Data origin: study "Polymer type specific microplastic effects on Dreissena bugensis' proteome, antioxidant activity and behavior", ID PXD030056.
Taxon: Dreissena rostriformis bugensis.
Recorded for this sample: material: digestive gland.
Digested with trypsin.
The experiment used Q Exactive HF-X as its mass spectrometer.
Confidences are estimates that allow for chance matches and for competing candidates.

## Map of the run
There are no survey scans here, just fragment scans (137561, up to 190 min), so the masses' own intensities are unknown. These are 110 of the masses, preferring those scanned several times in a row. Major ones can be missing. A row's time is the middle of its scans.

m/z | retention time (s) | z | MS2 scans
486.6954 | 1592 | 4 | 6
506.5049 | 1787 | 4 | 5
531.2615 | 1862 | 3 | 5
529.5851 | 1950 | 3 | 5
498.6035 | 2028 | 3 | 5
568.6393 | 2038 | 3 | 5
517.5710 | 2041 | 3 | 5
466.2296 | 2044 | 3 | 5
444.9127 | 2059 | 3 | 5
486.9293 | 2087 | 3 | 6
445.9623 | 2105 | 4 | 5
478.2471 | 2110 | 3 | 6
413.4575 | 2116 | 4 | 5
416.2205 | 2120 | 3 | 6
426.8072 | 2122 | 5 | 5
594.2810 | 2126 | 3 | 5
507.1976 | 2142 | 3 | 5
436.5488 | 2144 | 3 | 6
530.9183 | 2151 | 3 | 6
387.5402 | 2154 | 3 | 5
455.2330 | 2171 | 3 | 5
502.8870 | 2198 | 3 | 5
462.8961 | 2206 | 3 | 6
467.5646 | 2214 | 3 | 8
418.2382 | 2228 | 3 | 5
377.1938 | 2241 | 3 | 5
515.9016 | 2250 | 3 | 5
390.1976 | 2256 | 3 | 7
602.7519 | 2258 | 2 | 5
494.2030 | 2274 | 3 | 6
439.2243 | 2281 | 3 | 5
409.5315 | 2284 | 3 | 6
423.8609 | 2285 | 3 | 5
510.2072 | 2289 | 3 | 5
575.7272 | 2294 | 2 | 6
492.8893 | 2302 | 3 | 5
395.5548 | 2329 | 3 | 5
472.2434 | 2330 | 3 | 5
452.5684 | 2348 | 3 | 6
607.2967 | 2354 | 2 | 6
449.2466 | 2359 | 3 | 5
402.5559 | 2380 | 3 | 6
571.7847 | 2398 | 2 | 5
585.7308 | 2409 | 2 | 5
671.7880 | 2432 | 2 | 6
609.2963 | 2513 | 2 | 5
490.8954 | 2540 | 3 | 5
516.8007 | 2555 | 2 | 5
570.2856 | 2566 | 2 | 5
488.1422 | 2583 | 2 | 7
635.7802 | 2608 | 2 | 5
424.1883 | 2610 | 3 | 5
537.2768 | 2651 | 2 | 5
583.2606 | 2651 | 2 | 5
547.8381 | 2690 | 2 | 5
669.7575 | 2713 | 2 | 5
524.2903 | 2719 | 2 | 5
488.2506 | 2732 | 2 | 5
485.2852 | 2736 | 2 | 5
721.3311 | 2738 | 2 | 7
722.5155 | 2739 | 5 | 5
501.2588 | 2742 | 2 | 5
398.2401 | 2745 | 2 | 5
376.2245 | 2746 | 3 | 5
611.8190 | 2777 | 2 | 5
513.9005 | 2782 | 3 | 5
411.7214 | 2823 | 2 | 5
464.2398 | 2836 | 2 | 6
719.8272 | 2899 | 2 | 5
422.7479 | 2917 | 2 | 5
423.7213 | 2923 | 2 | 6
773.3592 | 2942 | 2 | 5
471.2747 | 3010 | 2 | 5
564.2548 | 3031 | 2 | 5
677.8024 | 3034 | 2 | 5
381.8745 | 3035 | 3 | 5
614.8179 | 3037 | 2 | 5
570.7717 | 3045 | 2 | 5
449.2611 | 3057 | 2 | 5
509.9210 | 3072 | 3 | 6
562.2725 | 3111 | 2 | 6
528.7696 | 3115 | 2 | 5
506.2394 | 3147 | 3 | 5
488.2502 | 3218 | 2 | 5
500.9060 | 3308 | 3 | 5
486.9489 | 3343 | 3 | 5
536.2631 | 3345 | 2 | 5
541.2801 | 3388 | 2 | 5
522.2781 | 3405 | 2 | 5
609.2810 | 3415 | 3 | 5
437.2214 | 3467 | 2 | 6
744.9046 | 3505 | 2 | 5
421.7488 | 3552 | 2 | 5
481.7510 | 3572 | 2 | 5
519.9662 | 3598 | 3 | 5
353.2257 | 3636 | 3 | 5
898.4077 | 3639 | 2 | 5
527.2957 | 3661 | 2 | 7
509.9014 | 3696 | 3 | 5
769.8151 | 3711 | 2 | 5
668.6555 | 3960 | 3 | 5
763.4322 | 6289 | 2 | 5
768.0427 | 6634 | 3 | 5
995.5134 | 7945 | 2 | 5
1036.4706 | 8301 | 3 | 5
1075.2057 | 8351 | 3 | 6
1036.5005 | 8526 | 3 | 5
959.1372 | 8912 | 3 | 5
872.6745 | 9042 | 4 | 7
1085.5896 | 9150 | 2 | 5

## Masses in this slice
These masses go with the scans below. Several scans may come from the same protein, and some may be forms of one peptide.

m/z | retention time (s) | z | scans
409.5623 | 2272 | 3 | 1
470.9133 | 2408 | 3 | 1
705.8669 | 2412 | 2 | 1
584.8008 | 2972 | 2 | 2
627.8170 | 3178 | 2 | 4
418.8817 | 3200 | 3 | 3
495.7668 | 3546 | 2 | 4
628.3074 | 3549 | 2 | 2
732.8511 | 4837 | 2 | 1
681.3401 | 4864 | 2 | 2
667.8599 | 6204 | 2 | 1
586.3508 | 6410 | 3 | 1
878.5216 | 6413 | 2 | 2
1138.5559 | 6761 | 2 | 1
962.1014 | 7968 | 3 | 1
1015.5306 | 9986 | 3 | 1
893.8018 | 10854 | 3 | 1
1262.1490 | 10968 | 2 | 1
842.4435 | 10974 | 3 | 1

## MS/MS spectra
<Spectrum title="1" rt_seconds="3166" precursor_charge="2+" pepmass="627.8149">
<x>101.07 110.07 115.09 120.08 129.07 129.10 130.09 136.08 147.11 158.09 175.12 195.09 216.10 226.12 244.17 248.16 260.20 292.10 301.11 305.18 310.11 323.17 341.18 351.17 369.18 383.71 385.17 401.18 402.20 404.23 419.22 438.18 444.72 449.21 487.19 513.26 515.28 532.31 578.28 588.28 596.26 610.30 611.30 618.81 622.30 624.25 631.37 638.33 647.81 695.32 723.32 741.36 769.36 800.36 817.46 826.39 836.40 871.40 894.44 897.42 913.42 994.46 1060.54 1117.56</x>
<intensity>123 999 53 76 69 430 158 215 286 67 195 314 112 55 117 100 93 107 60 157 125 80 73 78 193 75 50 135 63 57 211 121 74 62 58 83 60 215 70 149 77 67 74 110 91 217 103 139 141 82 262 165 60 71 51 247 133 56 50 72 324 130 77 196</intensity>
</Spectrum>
Ions assigned: {"y1 +K": 147.11, "y2 +T": 248.16, "y3 +G": 305.18, "y4 +N": 419.22, "y5 +L": 532.31, "y6 +V": 631.37, "y7 +W": 817.46, "y9 +DQ": 1060.54, "y10 +G": 1117.56, "b2 +HG": 195.09, "b3 +D": 310.11, "b4 +Q": 438.18, "b5 +W": 624.25, "b6 +V": 723.32, "b7 +L": 836.40, "y1-H2O": 129.10, "y1-NH3": 130.09, "y4-NH3": 402.20, "y5-NH3": 515.28, "b3-H2O": 292.10, "a5": 596.26, "a6": 695.32, "precursor-H2O²⁺": 618.81, "int. GDQ": 301.11, "int. GDQW": 487.19, "immonium Q": 101.07, "immonium H": 110.07}
Peptide matches:
1) HGDQWVLNGTK | very strong
Source protein: Short-chain specific acyl-CoA dehydrogenase, mitochondrial (DPMN_033974, A0A9D4M6N7, Dreissena polymorpha)
Probably mixed in: ERDPYARPPPDYYSR (3+, m/z 627.97): y1 175.12, b3 401.18, y4 588.28, y6 800.36, y8 994.46

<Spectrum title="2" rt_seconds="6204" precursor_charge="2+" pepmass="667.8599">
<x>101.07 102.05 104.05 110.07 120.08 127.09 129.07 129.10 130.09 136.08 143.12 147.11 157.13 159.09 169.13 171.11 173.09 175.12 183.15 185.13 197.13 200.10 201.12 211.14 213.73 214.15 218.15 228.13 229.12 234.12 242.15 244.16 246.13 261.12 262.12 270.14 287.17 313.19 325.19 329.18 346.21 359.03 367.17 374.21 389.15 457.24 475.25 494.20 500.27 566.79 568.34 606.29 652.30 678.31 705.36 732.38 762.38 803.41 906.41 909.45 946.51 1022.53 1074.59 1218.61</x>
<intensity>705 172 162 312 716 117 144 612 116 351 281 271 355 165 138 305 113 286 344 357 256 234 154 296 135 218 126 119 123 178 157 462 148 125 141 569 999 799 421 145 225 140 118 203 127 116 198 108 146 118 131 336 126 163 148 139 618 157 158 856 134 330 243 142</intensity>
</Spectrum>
Ions assigned: {"y1 +K": 147.11, "y2 +A": 218.15, "y3 +Q": 346.21, "y4 +E": 475.25, "y5 +M": 606.29, "y6 +V": 705.36, "y7 +G": 762.38, "y8 +F": 909.45, "y9 +I": 1022.53, "b2 +LA": 185.13, "b3 +Q": 313.19, "y1-H2O": 129.10, "y1-NH3": 130.09, "y2-NH3": 201.12, "y3-NH3": 329.18, "y4-H2O": 457.24, "y10-H2O²⁺": 566.79, "a2": 157.13, "int. MEQ": 389.15, "immonium Q": 101.07, "immonium E": 102.05, "immonium M": 104.05, "immonium F": 120.08}
Peptide matches:
1) LAQIFGVMEQAK | very strong
Source protein: ABC transporter domain-containing protein (DPMN_120405, A0A9D4GN83, Dreissena polymorpha)

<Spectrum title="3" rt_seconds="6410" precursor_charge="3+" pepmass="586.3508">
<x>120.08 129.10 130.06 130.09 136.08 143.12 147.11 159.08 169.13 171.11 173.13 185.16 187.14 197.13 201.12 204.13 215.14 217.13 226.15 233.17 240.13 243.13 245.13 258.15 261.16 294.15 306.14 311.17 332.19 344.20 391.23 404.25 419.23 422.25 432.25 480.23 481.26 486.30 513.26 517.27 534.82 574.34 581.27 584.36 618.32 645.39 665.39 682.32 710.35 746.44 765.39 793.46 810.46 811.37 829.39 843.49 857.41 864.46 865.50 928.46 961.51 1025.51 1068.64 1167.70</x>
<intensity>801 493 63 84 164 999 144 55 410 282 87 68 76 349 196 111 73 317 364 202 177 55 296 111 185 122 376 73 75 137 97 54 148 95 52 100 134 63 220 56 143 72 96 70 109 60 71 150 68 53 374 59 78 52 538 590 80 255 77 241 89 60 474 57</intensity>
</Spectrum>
Ions assigned: {"y1 +K": 147.11, "y2 +G": 204.13, "y4 +SL": 404.25, "y7 +AGL": 645.39, "y8 +T": 746.44, "y9 +P": 843.49, "y9²⁺": 422.25, "y10²⁺ +K": 486.30, "y11 +P": 1068.64, "y11²⁺": 534.82, "y12 +V": 1167.70, "y12²⁺": 584.36, "y16²⁺": 793.46, "b2 +GI": 171.11, "b3 +S": 258.15, "y1-H2O": 129.10, "y1-NH3": 130.09, "b3-H2O": 240.13, "b4-H2O": 311.17, "a2": 143.12, "int. SAF": 306.14, "int. AFI": 332.19, "int. ISAF": 419.23, "immonium F": 120.08}
Peptide matches:
1) GISAFIVPKPTAGLSLGK as its M+1 isotope | very strong
Source protein: Short-chain specific acyl-CoA dehydrogenase, mitochondrial (DPMN_033974, A0A9D4M6N7, Dreissena polymorpha)

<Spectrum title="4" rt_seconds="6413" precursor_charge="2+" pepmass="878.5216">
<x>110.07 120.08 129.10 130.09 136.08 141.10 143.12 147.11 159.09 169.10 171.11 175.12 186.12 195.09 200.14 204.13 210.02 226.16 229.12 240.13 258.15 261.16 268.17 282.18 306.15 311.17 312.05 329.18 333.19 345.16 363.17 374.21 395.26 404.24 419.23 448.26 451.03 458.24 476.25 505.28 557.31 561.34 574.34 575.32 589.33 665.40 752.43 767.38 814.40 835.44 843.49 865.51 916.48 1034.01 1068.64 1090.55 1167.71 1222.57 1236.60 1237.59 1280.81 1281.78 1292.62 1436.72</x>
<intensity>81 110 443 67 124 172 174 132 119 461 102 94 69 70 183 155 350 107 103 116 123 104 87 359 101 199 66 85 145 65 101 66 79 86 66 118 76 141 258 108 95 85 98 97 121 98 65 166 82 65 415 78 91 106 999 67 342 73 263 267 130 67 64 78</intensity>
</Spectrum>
Ions assigned: {"y1 +K": 147.11, "y2 +G": 204.13, "y9": 843.49, "y11 +PK": 1068.64, "y12 +V": 1167.71, "b2 +GI": 171.11, "b3 +S": 258.15, "b4 +A": 329.18, "b5 +F": 476.25, "b6 +I": 589.33, "y1-H2O": 129.10, "y1-NH3": 130.09, "y2-H2O": 186.12, "b3-H2O": 240.13, "b4-H2O": 311.17, "b5-H2O": 458.24, "a2": 143.12, "a5": 448.26, "int. SAF": 306.15, "int. ISAF": 419.23, "immonium F": 120.08}
Peptide matches:
1) GISAFIVPKPTAGLSLGK | very strong
Source protein: Short-chain specific acyl-CoA dehydrogenase, mitochondrial (DPMN_033974, A0A9D4M6N7, Dreissena polymorpha)

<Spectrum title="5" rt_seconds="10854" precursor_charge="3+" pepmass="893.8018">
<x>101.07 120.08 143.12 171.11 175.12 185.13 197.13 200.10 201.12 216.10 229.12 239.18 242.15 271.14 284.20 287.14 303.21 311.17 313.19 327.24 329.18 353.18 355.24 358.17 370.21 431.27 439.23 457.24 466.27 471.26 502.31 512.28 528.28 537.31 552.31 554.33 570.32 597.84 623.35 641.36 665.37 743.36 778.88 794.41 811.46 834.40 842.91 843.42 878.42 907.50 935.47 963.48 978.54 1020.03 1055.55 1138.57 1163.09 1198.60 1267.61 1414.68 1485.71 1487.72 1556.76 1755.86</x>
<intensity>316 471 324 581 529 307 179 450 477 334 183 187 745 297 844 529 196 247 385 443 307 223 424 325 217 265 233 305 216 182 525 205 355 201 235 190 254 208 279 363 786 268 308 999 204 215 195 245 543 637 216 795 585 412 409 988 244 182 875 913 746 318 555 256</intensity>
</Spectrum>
Ions assigned: {"y1 +R": 175.12, "y2 +K": 303.21, "y3 +Q": 431.27, "y4 +A": 502.31, "y5 +Y": 665.37, "y6 +E": 794.41, "y7 +I": 907.50, "y8 +A": 978.54, "y9 +C(+57.02)": 1138.57, "y10 +E": 1267.61, "y11 +F": 1414.68, "y12 +A": 1485.71, "y12²⁺": 743.36, "y13 +A": 1556.76, "y13²⁺": 778.88, "y14²⁺ +Q": 842.91, "y15 +A": 1755.86, "y15²⁺": 878.42, "y17²⁺ +GI": 963.48, "y18²⁺ +L": 1020.03, "y19²⁺ +A": 1055.55, "y21²⁺ +SQ": 1163.09, "y22²⁺ +A": 1198.60, "b2 +IG": 171.11, "b3 +I": 284.20, "b4 +A": 355.24, "b6 +SQ": 570.32, "b7 +A": 641.36, "b9 +LG": 811.46, "y14-NH3²⁺": 834.40, "b6-H2O": 552.31, "b7-H2O": 623.35, "a2": 143.12, "a4": 327.24, "int. IA": 185.13, "int. QA": 200.10, "int. SQ": 216.10, "int. GIA": 242.15, "int. AQA": 271.14, "int. ASQ": 287.14, "int. QAL": 313.19, "int. GIAS": 329.18, "int. ASQA": 358.17, "int. QALG": 370.21, "immonium Q": 101.07, "immonium F": 120.08, "y14²⁺ 13C": 843.42}
Peptide matches:
1) IGIASQALGIAQAAFEC(+57.02)AIEYAQKR | very strong
Source protein: Short-chain specific acyl-CoA dehydrogenase, mitochondrial (DPMN_033974, A0A9D4M6N7, Dreissena polymorpha)

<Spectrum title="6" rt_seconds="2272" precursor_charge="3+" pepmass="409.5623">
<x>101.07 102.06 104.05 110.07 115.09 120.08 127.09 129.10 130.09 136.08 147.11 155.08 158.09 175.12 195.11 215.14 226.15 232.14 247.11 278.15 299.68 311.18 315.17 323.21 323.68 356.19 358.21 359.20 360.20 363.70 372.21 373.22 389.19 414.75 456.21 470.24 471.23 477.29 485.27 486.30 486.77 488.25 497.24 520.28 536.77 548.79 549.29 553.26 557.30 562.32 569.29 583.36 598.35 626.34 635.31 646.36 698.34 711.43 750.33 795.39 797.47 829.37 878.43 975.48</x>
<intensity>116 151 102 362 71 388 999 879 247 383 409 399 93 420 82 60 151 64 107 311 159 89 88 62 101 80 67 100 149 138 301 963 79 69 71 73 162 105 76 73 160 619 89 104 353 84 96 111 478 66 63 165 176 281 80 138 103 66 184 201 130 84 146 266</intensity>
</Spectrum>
Ions assigned: nothing assigned
Peptide matches: no reliable match
Several fragments fit a peptide of similar m/z: GPPPKDDMELK (3+, m/z 409.54): y1 147.11, b2 155.08, b5 477.29, y4 520.28, y5 635.31, y6 750.33, y7 878.43, y8 975.48

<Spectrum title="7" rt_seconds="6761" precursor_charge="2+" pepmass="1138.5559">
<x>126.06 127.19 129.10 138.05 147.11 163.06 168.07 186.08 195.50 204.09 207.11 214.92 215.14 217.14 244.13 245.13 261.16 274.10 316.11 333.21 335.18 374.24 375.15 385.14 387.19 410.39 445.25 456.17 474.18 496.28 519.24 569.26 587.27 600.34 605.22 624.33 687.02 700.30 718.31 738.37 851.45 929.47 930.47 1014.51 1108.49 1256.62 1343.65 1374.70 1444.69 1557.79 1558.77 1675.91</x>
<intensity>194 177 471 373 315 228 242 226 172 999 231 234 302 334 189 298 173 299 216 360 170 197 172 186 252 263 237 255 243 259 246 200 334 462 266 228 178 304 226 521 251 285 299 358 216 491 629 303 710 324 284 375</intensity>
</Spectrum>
Ions assigned: {"y1 +K": 147.11, "y3 +SV": 333.21, "y4 +Y": 496.28, "y5 +Q": 624.33, "y6 +N": 738.37, "y7 +L": 851.45, "y8 +Y": 1014.51, "y11 +GNA": 1256.62, "y12 +S": 1343.65, "y13 +T": 1444.69, "y14 +L": 1557.79, "b2 +ML": 245.13, "b7": 718.31, "y1-H2O": 129.10, "b7-H2O": 700.30, "a2": 217.14, "int. TGD": 274.10, "int. DEA": 316.11, "int. LTGD": 387.19}
Peptide matches:
1) MLTGDEALTSGNAYLNQYSVK as its M+1 isotope | very strong
Source protein: ABC transporter domain-containing protein (DPMN_120405, A0A9D4GN83, Dreissena polymorpha)

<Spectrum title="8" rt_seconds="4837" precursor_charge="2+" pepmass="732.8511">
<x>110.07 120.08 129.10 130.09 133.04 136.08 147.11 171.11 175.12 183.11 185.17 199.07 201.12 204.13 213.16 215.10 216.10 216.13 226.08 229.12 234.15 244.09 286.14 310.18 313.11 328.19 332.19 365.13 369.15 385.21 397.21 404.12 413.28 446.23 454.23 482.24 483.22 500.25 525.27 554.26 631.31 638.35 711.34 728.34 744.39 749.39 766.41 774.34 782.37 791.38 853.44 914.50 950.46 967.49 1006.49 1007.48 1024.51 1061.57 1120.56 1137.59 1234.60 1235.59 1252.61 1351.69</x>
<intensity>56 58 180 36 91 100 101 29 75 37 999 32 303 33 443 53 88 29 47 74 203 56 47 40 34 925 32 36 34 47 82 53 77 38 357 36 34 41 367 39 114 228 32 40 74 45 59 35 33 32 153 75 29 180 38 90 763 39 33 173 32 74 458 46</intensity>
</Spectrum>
Ions assigned: {"y1 +K": 147.11, "y2 +G": 204.13, "y4 +GA": 332.19, "y5 +N": 446.23, "y7 +GQ": 631.31, "y8 +L": 744.39, "y10 +GL": 914.50, "y11 +F": 1061.57, "b2 +NE": 244.09, "b3 +C(+57.02)": 404.12, "y1-H2O": 129.10, "y1-NH3": 130.09, "b2-H2O": 226.08, "a2": 216.10, "immonium F": 120.08, "immonium C(cam)": 133.04}
Peptide matches:
1) NEC(+57.02)FGLLGQNGAGK | strong
Source protein: ABC transporter domain-containing protein (DPMN_120405, A0A9D4GN83, Dreissena polymorpha)

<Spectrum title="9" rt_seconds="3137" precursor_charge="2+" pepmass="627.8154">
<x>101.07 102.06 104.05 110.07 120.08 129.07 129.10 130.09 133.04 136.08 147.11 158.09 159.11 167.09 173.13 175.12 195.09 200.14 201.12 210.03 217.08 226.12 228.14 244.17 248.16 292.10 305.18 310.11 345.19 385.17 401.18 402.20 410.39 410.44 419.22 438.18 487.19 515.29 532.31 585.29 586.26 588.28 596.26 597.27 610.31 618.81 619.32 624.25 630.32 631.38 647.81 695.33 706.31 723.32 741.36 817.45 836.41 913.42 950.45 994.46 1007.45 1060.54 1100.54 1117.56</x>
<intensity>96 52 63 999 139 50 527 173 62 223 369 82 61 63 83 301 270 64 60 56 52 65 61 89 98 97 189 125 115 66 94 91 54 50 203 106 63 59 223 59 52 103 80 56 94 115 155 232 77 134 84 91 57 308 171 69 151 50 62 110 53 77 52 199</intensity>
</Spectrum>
The same precursor as scan 1 and at about the same time. The peaks in common include that scan's y2, y3, y4, y5, y6, y7, y9 and y10.
Ions assigned: {"y1 +K": 147.11, "y2 +T": 248.16, "y3 +G": 305.18, "y4 +N": 419.22, "y5 +L": 532.31, "y6 +V": 631.38, "y7 +W": 817.45, "y9 +DQ": 1060.54, "y10 +G": 1117.56, "b2 +HG": 195.09, "b3 +D": 310.11, "b4 +Q": 438.18, "b5 +W": 624.25, "b6 +V": 723.32, "b7 +L": 836.41, "b8 +N": 950.45, "y1-H2O": 129.10, "y1-NH3": 130.09, "y4-NH3": 402.20, "y10-NH3": 1100.54, "b3-H2O": 292.10, "a2": 167.09, "a5": 596.26, "a6": 695.33, "precursor-H2O²⁺": 618.81, "int. LN-CO": 200.14, "int. LN": 228.14, "int. GDQW": 487.19, "immonium Q": 101.07, "immonium H": 110.07, "precursor-H2O²⁺ 13C": 619.32}
Peptide matches:
1) HGDQWVLNGTK | very strong
Source protein: Short-chain specific acyl-CoA dehydrogenase, mitochondrial (DPMN_033974, A0A9D4M6N7, Dreissena polymorpha)

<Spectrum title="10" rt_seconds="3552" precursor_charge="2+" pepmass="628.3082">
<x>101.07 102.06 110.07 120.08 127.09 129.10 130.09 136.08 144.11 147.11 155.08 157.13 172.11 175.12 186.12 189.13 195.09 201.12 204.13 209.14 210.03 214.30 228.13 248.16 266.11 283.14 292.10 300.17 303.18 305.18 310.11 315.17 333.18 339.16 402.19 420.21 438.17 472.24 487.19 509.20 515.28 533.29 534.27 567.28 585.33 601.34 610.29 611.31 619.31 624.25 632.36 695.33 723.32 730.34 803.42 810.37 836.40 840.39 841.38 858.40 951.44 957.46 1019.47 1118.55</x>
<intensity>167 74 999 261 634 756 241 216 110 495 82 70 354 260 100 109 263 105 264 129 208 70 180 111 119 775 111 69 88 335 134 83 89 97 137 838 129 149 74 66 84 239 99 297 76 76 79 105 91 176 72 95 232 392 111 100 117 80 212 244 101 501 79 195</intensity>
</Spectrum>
Compared with scan 9, this peptide measures about 0.99 Da heavier. The peaks in common include that scan's b3, b4, b5, b6, b7, y1, y2 and y3. Shifted by that mass: that scan's b8 to 951.44, y4 to 420.21, y5 to 533.29, y6 to 632.36, y10 to 1118.55.
Ions assigned: {"y1 +K": 147.11, "y2 +T": 248.16, "y3 +G": 305.18, "y4 +N(+0.98)": 420.21, "y5 +L": 533.29, "y6 +V": 632.36, "y10": 1118.55, "b2 +HG": 195.09, "b3 +D": 310.11, "b4 +Q": 438.17, "b5 +W": 624.25, "b6 +V": 723.32, "b7 +L": 836.40, "b8 +N(+0.98)": 951.44, "y1-H2O": 129.10, "y1-NH3": 130.09, "y4-H2O": 402.19, "y5-H2O": 515.28, "b3-H2O": 292.10, "a6": 695.33, "precursor-H2O²⁺": 619.31, "int. GDQW": 487.19, "immonium Q": 101.07, "immonium H": 110.07}
Peptide matches:
1) HGDQWVLN(+0.98)GTK | very strong
Source protein: Short-chain specific acyl-CoA dehydrogenase, mitochondrial (DPMN_033974, A0A9D4M6N7, Dreissena polymorpha)

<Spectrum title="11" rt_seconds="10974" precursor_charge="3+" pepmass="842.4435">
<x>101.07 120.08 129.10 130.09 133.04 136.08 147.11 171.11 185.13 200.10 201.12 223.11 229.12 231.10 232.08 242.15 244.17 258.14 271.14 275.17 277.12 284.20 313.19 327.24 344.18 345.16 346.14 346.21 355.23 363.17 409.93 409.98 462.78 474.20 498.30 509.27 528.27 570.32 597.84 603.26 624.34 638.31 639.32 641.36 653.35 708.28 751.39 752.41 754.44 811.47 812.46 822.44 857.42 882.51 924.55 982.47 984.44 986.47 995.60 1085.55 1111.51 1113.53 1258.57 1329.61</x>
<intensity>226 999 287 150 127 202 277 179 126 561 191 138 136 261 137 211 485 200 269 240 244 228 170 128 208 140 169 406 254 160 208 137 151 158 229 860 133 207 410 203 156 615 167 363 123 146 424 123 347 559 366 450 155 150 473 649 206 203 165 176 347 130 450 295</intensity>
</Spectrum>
Ions assigned: {"y1 +K": 147.11, "y2 +Q": 275.17, "y3 +A": 346.21, "y4 +Y": 509.27, "y5 +E": 638.31, "y6 +I": 751.39, "y7 +A": 822.44, "y8 +C(+57.02)": 982.47, "y9 +E": 1111.51, "y10 +F": 1258.57, "y11 +A": 1329.61, "b2 +IG": 171.11, "b3 +I": 284.20, "b4 +A": 355.23, "b6 +SQ": 570.32, "b7 +A": 641.36, "b8 +L": 754.44, "b9 +G": 811.47, "b10 +I": 924.55, "b11 +A": 995.60, "y1-H2O": 129.10, "y1-NH3": 130.09, "y2-NH3": 258.14, "b7-NH3": 624.34, "a4": 327.24, "int. IA": 185.13, "int. QA": 200.10, "int. C(+57.02)A": 232.08, "int. GIA": 242.15, "int. AQA": 271.14, "int. FE": 277.12, "int. QAL": 313.19, "int. C(+57.02)AI": 345.16, "int. YAQ": 363.17, "int. EC(+57.02)AI": 474.20, "immonium Q": 101.07, "immonium F": 120.08, "immonium C(cam)": 133.04, "immonium Y": 136.08}
Peptide matches:
1) IGIASQALGIAQAAFEC(+57.02)AIEYAQK as its M+2 isotope | strong
Source protein: Short-chain specific acyl-CoA dehydrogenase, mitochondrial (DPMN_033974, A0A9D4M6N7, Dreissena polymorpha)

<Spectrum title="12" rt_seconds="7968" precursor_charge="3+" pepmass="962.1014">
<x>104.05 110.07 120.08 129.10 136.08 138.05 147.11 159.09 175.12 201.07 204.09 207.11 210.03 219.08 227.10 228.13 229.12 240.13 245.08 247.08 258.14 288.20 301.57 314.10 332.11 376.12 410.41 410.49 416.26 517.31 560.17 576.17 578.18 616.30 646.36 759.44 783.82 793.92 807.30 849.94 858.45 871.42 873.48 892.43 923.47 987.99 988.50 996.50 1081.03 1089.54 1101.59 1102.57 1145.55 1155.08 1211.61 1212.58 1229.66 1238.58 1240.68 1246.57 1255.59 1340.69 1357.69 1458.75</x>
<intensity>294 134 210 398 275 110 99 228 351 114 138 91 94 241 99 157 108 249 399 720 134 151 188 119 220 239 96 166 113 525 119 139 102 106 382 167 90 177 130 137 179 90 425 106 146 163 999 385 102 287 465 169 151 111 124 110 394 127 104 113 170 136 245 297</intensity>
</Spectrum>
Ions assigned: nothing assigned
Peptide matches: unassigned

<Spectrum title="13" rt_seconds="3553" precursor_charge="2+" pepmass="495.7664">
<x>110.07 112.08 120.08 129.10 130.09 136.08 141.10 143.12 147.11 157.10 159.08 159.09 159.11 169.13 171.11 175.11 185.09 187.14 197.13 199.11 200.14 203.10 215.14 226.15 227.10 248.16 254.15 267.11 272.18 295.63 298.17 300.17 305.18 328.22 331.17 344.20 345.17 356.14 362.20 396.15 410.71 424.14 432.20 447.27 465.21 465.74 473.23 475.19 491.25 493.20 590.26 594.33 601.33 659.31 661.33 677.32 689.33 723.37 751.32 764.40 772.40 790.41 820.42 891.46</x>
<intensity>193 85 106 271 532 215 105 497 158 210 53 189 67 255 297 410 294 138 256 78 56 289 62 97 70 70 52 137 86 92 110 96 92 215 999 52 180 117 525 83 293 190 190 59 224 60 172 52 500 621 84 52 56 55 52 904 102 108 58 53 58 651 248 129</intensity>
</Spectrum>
Ions assigned: {"y1 +K": 147.11, "y4 +TEN": 491.25, "y8": 891.46, "b3 +VMI": 344.20, "b6 +GVT": 601.33, "y1-H2O": 129.10, "y1-NH3": 130.09, "y4-H2O": 473.23}
Peptide matches:
1) VMIGVTENK | very weak
2) KTNERTNK | very weak
More than one sequence is compatible with the scan.
Probably mixed in: TTLWEGGTK (2+, m/z 496.76): b2 203.10, y2 248.16, y3 305.18, y4 362.20, y6 677.32, y7 790.41

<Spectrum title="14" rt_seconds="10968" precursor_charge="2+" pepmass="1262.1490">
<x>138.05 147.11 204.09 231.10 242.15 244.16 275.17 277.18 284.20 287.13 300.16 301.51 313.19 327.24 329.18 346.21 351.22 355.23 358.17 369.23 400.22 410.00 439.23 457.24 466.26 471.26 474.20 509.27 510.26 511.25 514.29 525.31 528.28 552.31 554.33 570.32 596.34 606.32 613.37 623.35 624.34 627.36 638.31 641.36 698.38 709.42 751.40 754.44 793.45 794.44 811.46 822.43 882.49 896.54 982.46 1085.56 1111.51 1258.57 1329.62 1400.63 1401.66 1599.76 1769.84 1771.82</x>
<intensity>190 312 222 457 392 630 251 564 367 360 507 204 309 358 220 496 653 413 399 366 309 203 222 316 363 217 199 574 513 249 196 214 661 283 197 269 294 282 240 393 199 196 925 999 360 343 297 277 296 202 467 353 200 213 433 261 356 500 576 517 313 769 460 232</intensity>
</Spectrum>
Compared with scan 5, the neutral mass is about 156.10 Da lighter. Recurring here: scan 5's b3, b4, b6, b7 and b9. Shifted by that mass: that scan's y2 to 147.11 (y1 here), y3 to 275.17 (y2 here), y4 to 346.21 (y3 here), y5 to 509.27 (y4 here), y6 to 638.31 (y5 here).
Ions assigned: {"y1 +K": 147.11, "y2 +Q": 275.17, "y3 +A": 346.21, "y4 +Y": 509.27, "y5 +E": 638.31, "y6 +I": 751.40, "y7 +A": 822.43, "y8 +C(+57.02)": 982.46, "y9 +E": 1111.51, "y10 +F": 1258.57, "y11 +A": 1329.62, "y12 +A": 1400.63, "y14 +AQ": 1599.76, "y16 +GI": 1769.84, "b3 +IGI": 284.20, "b4 +A": 355.23, "b6 +SQ": 570.32, "b7 +A": 641.36, "b8 +L": 754.44, "b9 +G": 811.46, "y3-NH3": 329.18, "b6-H2O": 552.31, "b7-H2O": 623.35, "b7-NH3": 624.34, "b9-H2O": 793.45, "b9-NH3": 794.44, "a4": 327.24, "int. GIA": 242.15, "int. ASQ": 287.13, "int. QAL": 313.19, "int. ASQA": 358.17, "int. IASQ": 400.22, "int. EC(+57.02)AI": 474.20}
Peptide matches:
1) IGIASQALGIAQAAFEC(+57.02)AIEYAQK | very strong
Source protein: Short-chain specific acyl-CoA dehydrogenase, mitochondrial (DPMN_033974, A0A9D4M6N7, Dreissena polymorpha)

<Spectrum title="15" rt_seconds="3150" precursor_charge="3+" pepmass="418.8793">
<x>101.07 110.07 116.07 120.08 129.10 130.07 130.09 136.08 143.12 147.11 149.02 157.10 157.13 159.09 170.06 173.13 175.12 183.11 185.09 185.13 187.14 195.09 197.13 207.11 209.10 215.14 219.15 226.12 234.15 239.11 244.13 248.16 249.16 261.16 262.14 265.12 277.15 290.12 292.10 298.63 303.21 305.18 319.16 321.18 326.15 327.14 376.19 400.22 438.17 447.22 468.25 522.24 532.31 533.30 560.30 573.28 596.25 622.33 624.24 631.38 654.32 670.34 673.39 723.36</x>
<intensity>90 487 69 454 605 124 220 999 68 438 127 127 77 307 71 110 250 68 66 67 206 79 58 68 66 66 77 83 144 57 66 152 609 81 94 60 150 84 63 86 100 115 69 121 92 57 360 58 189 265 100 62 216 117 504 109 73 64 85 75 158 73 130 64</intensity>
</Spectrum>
The same neutral mass as scan 9, at another charge and at about the same time. The peaks in common include scan 9's b2, b4, y1, y2, y3, y5 and y6.
Ions assigned: {"y1 +K": 147.11, "y2 +T": 248.16, "y3 +G": 305.18, "y5 +LN": 532.31, "y6 +V": 631.38, "b2 +HG": 195.09, "b4 +DQ": 438.17, "y1-H2O": 129.10, "y1-NH3": 130.09, "y2-NH3²⁺": 116.07, "b3-H2O": 292.10, "immonium Q": 101.07, "immonium H": 110.07, "immonium W": 159.09}
Peptide matches:
1) HGDQWVLNGTK | very strong
Source protein: Short-chain specific acyl-CoA dehydrogenase, mitochondrial (DPMN_033974, A0A9D4M6N7, Dreissena polymorpha)

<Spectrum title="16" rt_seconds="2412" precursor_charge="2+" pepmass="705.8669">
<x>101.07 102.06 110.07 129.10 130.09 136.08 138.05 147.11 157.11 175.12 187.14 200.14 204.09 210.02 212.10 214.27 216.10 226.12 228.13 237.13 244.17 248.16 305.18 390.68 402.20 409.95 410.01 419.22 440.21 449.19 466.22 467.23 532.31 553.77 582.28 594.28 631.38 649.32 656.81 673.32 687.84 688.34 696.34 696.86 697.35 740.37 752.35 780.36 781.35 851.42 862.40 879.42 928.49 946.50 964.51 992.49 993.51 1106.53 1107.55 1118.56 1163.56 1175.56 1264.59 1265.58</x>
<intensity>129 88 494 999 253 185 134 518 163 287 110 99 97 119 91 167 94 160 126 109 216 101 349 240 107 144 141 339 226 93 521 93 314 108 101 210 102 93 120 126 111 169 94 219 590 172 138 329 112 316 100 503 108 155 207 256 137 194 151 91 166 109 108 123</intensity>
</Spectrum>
Compared with scan 9, this peptide measures about 156.10 Da heavier. Shared peaks include scan 9's y1, y2, y3, y4, y5 and y6. Moved by the same mass: scan 9's b3 to 466.22 (b4 here), b4 to 594.28 (b5 here), b5 to 780.36 (b6 here), b6 to 879.42 (b7 here), b7 to 992.49 (b8 here).
Ions assigned: {"y1 +K": 147.11, "y2 +T": 248.16, "y3 +G": 305.18, "y4 +N": 419.22, "y5 +L": 532.31, "y6 +V": 631.38, "b4": 466.22, "b5 +Q": 594.28, "b6 +W": 780.36, "b6²⁺": 390.68, "b7 +V": 879.42, "b7²⁺": 440.21, "b8 +L": 992.49, "b9 +N": 1106.53, "b9²⁺": 553.77, "b10 +G": 1163.56, "b10²⁺": 582.28, "y1-H2O": 129.10, "y1-NH3": 130.09, "y4-NH3": 402.20, "y8-NH3": 928.49, "b4-NH3": 449.19, "b7-NH3": 862.40, "a7": 851.42, "a8": 964.51, "precursor-H2O²⁺": 696.86, "precursor-NH3²⁺": 697.35, "int. LN-CO": 200.14, "int. LN": 228.13, "immonium Q": 101.07, "immonium H": 110.07}
Peptide matches:
1) RHGDQWVLNGTK | very strong
Source protein: Short-chain specific acyl-CoA dehydrogenase, mitochondrial (DPMN_033974, A0A9D4M6N7, Dreissena polymorpha)

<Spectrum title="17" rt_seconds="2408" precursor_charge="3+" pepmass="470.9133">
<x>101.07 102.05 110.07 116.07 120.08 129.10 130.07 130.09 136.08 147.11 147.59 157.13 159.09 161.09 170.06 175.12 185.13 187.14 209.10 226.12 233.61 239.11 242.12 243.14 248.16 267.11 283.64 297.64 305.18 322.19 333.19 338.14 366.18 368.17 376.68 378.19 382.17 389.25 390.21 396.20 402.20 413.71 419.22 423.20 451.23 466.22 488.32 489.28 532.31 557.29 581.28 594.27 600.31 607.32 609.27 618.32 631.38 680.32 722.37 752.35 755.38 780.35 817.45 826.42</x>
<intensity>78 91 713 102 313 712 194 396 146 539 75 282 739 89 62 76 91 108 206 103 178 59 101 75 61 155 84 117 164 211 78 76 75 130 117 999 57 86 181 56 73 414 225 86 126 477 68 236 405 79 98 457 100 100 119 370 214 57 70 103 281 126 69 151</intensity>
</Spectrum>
Same neutral mass as scan 16, in a different charge state and at about the same time. Recurring here: scan 16's b5, b6, y1, y2, y3, y4, y5 and y6.
Ions assigned: {"y1 +K": 147.11, "y2 +T": 248.16, "y3 +G": 305.18, "y4 +N": 419.22, "y5 +L": 532.31, "y6 +V": 631.38, "b2²⁺ +RH": 147.59, "b4 +GD": 466.22, "b4²⁺": 233.61, "b5 +Q": 594.27, "b5²⁺": 297.64, "b6 +W": 780.35, "y1-H2O": 129.10, "y1-NH3": 130.09, "y2-NH3²⁺": 116.07, "y4-NH3": 402.20, "b6-NH3²⁺": 382.17, "a6": 752.35, "immonium Q": 101.07, "immonium H": 110.07, "immonium W": 159.09}
Peptide matches:
1) RHGDQWVLNGTK | very strong
Source protein: Short-chain specific acyl-CoA dehydrogenase, mitochondrial (DPMN_033974, A0A9D4M6N7, Dreissena polymorpha)
Probably mixed in: LAHEVGWK (2+, m/z 470.26): b2 185.13, b3 322.19, y2 333.19, y3 390.21, b4 451.23, y4 489.28, b6 607.32, y5 618.32, y6 755.38, y7 826.42

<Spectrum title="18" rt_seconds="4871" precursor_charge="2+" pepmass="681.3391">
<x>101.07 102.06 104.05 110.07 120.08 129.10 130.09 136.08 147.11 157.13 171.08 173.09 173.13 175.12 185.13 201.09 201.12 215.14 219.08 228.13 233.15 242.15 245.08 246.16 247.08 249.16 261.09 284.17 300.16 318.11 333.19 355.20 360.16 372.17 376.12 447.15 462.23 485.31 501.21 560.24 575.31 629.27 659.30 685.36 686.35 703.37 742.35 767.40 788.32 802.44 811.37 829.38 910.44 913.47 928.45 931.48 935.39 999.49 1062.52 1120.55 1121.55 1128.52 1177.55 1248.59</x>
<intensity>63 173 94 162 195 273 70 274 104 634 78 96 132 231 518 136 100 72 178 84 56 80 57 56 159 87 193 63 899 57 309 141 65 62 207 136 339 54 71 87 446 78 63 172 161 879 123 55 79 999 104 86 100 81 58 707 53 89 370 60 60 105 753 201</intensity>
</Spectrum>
Ions assigned: {"y1 +R": 175.12, "y2 +A": 246.16, "y3 +S": 333.19, "y4 +E": 462.23, "y5 +I": 575.31, "y6 +Q": 703.37, "y7 +V": 802.44, "y8 +E": 931.48, "y9 +M": 1062.52, "y10 +D": 1177.55, "y11 +A": 1248.59, "b2 +LA": 185.13, "b3 +D": 300.16, "b5 +ME": 560.24, "y6-H2O": 685.36, "y6-NH3": 686.35, "y8-H2O": 913.47, "a2": 157.13, "int. DM-CO": 219.08, "int. VQ": 228.13, "int. QI": 242.15, "int. DM": 247.08, "int. ME": 261.09, "int. ADM": 318.11, "int. MEV": 360.16, "int. DME": 376.12, "int. ADME": 447.15, "immonium Q": 101.07, "immonium E": 102.06, "immonium M": 104.05}
Peptide matches:
1) LADMEVQIESAR | very strong
Source protein: Short-chain specific acyl-CoA dehydrogenase, mitochondrial (DPMN_033974, A0A9D4M6N7, Dreissena polymorpha)

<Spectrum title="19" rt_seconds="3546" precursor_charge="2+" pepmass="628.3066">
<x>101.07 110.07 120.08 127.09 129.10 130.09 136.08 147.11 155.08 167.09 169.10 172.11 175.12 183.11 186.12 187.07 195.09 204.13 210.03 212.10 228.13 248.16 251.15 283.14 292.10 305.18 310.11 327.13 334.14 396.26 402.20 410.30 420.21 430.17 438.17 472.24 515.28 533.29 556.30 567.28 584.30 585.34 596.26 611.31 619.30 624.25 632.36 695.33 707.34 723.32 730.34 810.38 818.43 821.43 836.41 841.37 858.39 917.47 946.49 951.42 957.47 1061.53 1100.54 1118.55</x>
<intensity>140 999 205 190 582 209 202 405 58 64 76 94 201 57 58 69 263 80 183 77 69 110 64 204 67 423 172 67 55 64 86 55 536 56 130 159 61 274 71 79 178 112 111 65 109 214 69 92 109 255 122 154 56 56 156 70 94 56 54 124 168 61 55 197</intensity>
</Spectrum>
The same precursor as scan 10 and at about the same time. Shared peaks include that scan's b8, y1, y2, y3, y4, y5, y6 and y10.
Ions assigned: {"y1 +K": 147.11, "y2 +T": 248.16, "y3 +G": 305.18, "y4 +N(+0.98)": 420.21, "y5 +L": 533.29, "y6 +V": 632.36, "y7 +W": 818.43, "y8 +Q": 946.49, "y9 +D": 1061.53, "y10 +G": 1118.55, "b2 +HG": 195.09, "b3 +D": 310.11, "b4 +Q": 438.17, "b5 +W": 624.25, "b6 +V": 723.32, "b7 +L": 836.41, "b8 +N(+0.98)": 951.42, "y1-H2O": 129.10, "y1-NH3": 130.09, "y4-H2O": 402.20, "y5-H2O": 515.28, "y10-H2O": 1100.54, "b3-H2O": 292.10, "a2": 167.09, "a5": 596.26, "a6": 695.33, "precursor-H2O²⁺": 619.30, "int. DQW": 430.17, "immonium Q": 101.07, "immonium H": 110.07}
Peptide matches:
1) HGDQWVLN(+0.98)GTK | very strong
Source protein: Short-chain specific acyl-CoA dehydrogenase, mitochondrial (DPMN_033974, A0A9D4M6N7, Dreissena polymorpha)

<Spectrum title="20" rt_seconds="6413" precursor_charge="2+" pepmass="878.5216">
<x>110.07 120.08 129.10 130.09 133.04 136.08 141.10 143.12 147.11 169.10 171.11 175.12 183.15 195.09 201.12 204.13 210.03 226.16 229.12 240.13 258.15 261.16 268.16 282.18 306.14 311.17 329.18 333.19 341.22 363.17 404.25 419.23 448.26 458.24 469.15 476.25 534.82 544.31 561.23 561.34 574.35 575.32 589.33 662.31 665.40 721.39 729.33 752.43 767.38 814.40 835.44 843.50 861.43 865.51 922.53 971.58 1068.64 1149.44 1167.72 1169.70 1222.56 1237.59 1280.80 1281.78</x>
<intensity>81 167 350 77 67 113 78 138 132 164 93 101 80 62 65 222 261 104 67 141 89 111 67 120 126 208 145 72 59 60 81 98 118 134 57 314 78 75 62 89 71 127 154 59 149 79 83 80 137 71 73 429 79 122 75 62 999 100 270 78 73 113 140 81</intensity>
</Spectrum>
Same precursor as scan 4 and at about the same time. The peaks in common include scan 4's b4, b5, b6, y1, y2, y9, y11 and y12.
Ions assigned: {"y1 +K": 147.11, "y2 +G": 204.13, "y4 +SL": 404.25, "y6 +GL": 574.35, "y9 +PTA": 843.50, "y10 +K": 971.58, "y11 +P": 1068.64, "y11²⁺": 534.82, "y12 +V": 1167.72, "y13 +I": 1280.80, "b2 +GI": 171.11, "b3 +S": 258.15, "b4 +A": 329.18, "b5 +F": 476.25, "b6 +I": 589.33, "y1-H2O": 129.10, "y1-NH3": 130.09, "b3-H2O": 240.13, "b4-H2O": 311.17, "b5-H2O": 458.24, "a2": 143.12, "a5": 448.26, "int. IS": 201.12, "int. PK": 226.16, "int. FI": 261.16, "int. SAF": 306.14, "int. ISAF": 419.23, "immonium F": 120.08}
Peptide matches:
1) GISAFIVPKPTAGLSLGK | very strong
Source protein: Short-chain specific acyl-CoA dehydrogenase, mitochondrial (DPMN_033974, A0A9D4M6N7, Dreissena polymorpha)

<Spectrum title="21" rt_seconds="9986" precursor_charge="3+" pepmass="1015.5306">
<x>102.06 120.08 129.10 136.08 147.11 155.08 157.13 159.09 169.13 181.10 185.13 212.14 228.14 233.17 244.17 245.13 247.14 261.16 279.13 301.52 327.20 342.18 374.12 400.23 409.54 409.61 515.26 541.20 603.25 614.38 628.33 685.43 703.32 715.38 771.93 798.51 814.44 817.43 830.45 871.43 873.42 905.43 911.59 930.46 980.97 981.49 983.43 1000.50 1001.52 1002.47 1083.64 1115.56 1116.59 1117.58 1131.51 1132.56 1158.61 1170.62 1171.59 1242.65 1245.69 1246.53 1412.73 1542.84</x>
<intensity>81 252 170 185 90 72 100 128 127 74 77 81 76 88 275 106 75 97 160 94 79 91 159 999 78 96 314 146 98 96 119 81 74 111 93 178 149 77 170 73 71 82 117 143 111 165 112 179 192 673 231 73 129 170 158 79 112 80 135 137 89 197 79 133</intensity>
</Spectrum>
Ions assigned: {"y4": 400.23, "y5 +D": 515.26, "y7 +GM": 703.32, "y9 +TT": 905.43, "y10 +P": 1002.47, "y11 +E": 1131.51, "y12 +D": 1246.53, "y18²⁺": 980.97, "b6": 614.38, "b7 +A": 685.43, "b8 +L": 798.51, "b9 +I": 911.59, "b11 +GD": 1083.64, "int. PPF": 342.18, "int. PTTGMD": 603.25, "immonium E": 102.06, "immonium F": 120.08}
Peptide matches:
1) KLSTAIALIGDPPFIFLDEPTTGMDPGAR as its M+1 isotope | strong
Source protein: ABC transporter domain-containing protein (DPMN_120405, A0A9D4GN83, Dreissena polymorpha)

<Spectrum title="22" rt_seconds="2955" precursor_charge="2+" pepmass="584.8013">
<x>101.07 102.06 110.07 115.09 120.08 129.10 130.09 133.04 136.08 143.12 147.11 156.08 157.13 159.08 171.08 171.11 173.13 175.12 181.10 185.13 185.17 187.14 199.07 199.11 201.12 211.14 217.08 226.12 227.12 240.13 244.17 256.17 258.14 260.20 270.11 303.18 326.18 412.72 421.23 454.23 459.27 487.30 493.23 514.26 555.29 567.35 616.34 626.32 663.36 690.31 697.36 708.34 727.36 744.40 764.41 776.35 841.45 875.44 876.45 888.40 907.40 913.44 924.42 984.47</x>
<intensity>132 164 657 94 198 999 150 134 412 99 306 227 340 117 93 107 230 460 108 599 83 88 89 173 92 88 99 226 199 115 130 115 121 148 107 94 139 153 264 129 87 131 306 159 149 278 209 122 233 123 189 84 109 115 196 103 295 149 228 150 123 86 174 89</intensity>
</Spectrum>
Ions assigned: {"y1 +H": 156.08, "y2 +A": 227.12, "y3 +V": 326.18, "y5 +TQ": 555.29, "y6 +A": 626.32, "y7 +A": 697.36, "y9 +SE": 913.44, "y10 +A": 984.47, "b2 +LA": 185.13, "b3 +A": 256.17, "a2": 157.13, "immonium Q": 101.07, "immonium E": 102.06, "immonium H": 110.07}
Peptide matches:
1) LAASEAATQVAH | very strong
Source protein: Short-chain specific acyl-CoA dehydrogenase, mitochondrial (DPMN_033974, A0A9D4M6N7, Dreissena polymorpha)

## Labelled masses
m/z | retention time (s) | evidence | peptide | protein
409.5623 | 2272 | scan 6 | no label | -
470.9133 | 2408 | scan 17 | RHGDQWVLNGTK | Short-chain specific acyl-CoA dehydrogenase, mitochondrial (A0A9D4M6N7)
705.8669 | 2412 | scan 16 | RHGDQWVLNGTK | Short-chain specific acyl-CoA dehydrogenase, mitochondrial (A0A9D4M6N7)
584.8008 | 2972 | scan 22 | LAASEAATQVAH | Short-chain specific acyl-CoA dehydrogenase, mitochondrial (A0A9D4M6N7)
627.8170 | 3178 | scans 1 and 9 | HGDQWVLNGTK | Short-chain specific acyl-CoA dehydrogenase, mitochondrial (A0A9D4M6N7)
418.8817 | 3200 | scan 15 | HGDQWVLNGTK | Short-chain specific acyl-CoA dehydrogenase, mitochondrial (A0A9D4M6N7)
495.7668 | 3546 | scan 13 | VMIGVTENK (only a guess) | -
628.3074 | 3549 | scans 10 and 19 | HGDQWVLN(+0.98)GTK | Short-chain specific acyl-CoA dehydrogenase, mitochondrial (A0A9D4M6N7)
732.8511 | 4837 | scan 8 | NEC(+57.02)FGLLGQNGAGK | ABC transporter domain-containing protein (A0A9D4GN83)
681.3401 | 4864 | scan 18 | LADMEVQIESAR | Short-chain specific acyl-CoA dehydrogenase, mitochondrial (A0A9D4M6N7)
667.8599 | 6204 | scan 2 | LAQIFGVMEQAK | ABC transporter domain-containing protein (A0A9D4GN83)
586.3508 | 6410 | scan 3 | GISAFIVPKPTAGLSLGK as its M+1 isotope | Short-chain specific acyl-CoA dehydrogenase, mitochondrial (A0A9D4M6N7)
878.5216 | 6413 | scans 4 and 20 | GISAFIVPKPTAGLSLGK | Short-chain specific acyl-CoA dehydrogenase, mitochondrial (A0A9D4M6N7)
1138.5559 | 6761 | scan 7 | MLTGDEALTSGNAYLNQYSVK as its M+1 isotope | ABC transporter domain-containing protein (A0A9D4GN83)
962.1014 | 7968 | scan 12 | no label | -
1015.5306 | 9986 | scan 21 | KLSTAIALIGDPPFIFLDEPTTGMDPGAR as its M+1 isotope | ABC transporter domain-containing protein (A0A9D4GN83)
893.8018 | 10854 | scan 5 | IGIASQALGIAQAAFEC(+57.02)AIEYAQKR | Short-chain specific acyl-CoA dehydrogenase, mitochondrial (A0A9D4M6N7)
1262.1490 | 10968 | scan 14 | IGIASQALGIAQAAFEC(+57.02)AIEYAQK | Short-chain specific acyl-CoA dehydrogenase, mitochondrial (A0A9D4M6N7)
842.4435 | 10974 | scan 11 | IGIASQALGIAQAAFEC(+57.02)AIEYAQK as its M+2 isotope | Short-chain specific acyl-CoA dehydrogenase, mitochondrial (A0A9D4M6N7)

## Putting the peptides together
- Scans 1, 3, 4, 5, 9, 10, 11, 14, 15, 16, 17, 18, 19, 20 and 22: 7 peptides of Short-chain specific acyl-CoA dehydrogenase, mitochondrial (DPMN_033974, A0A9D4M6N7, Dreissena polymorpha). These scans cover residues 130-141, 167-184, 231-255, 272-283 and 308-319 of its 371 residues.
- Scans 2, 7, 8 and 21: 4 peptides of ABC transporter domain-containing protein (DPMN_120405, A0A9D4GN83, Dreissena polymorpha). These scans cover residues 540-553, 559-579, 653-681 and 791-802 of its 844 residues.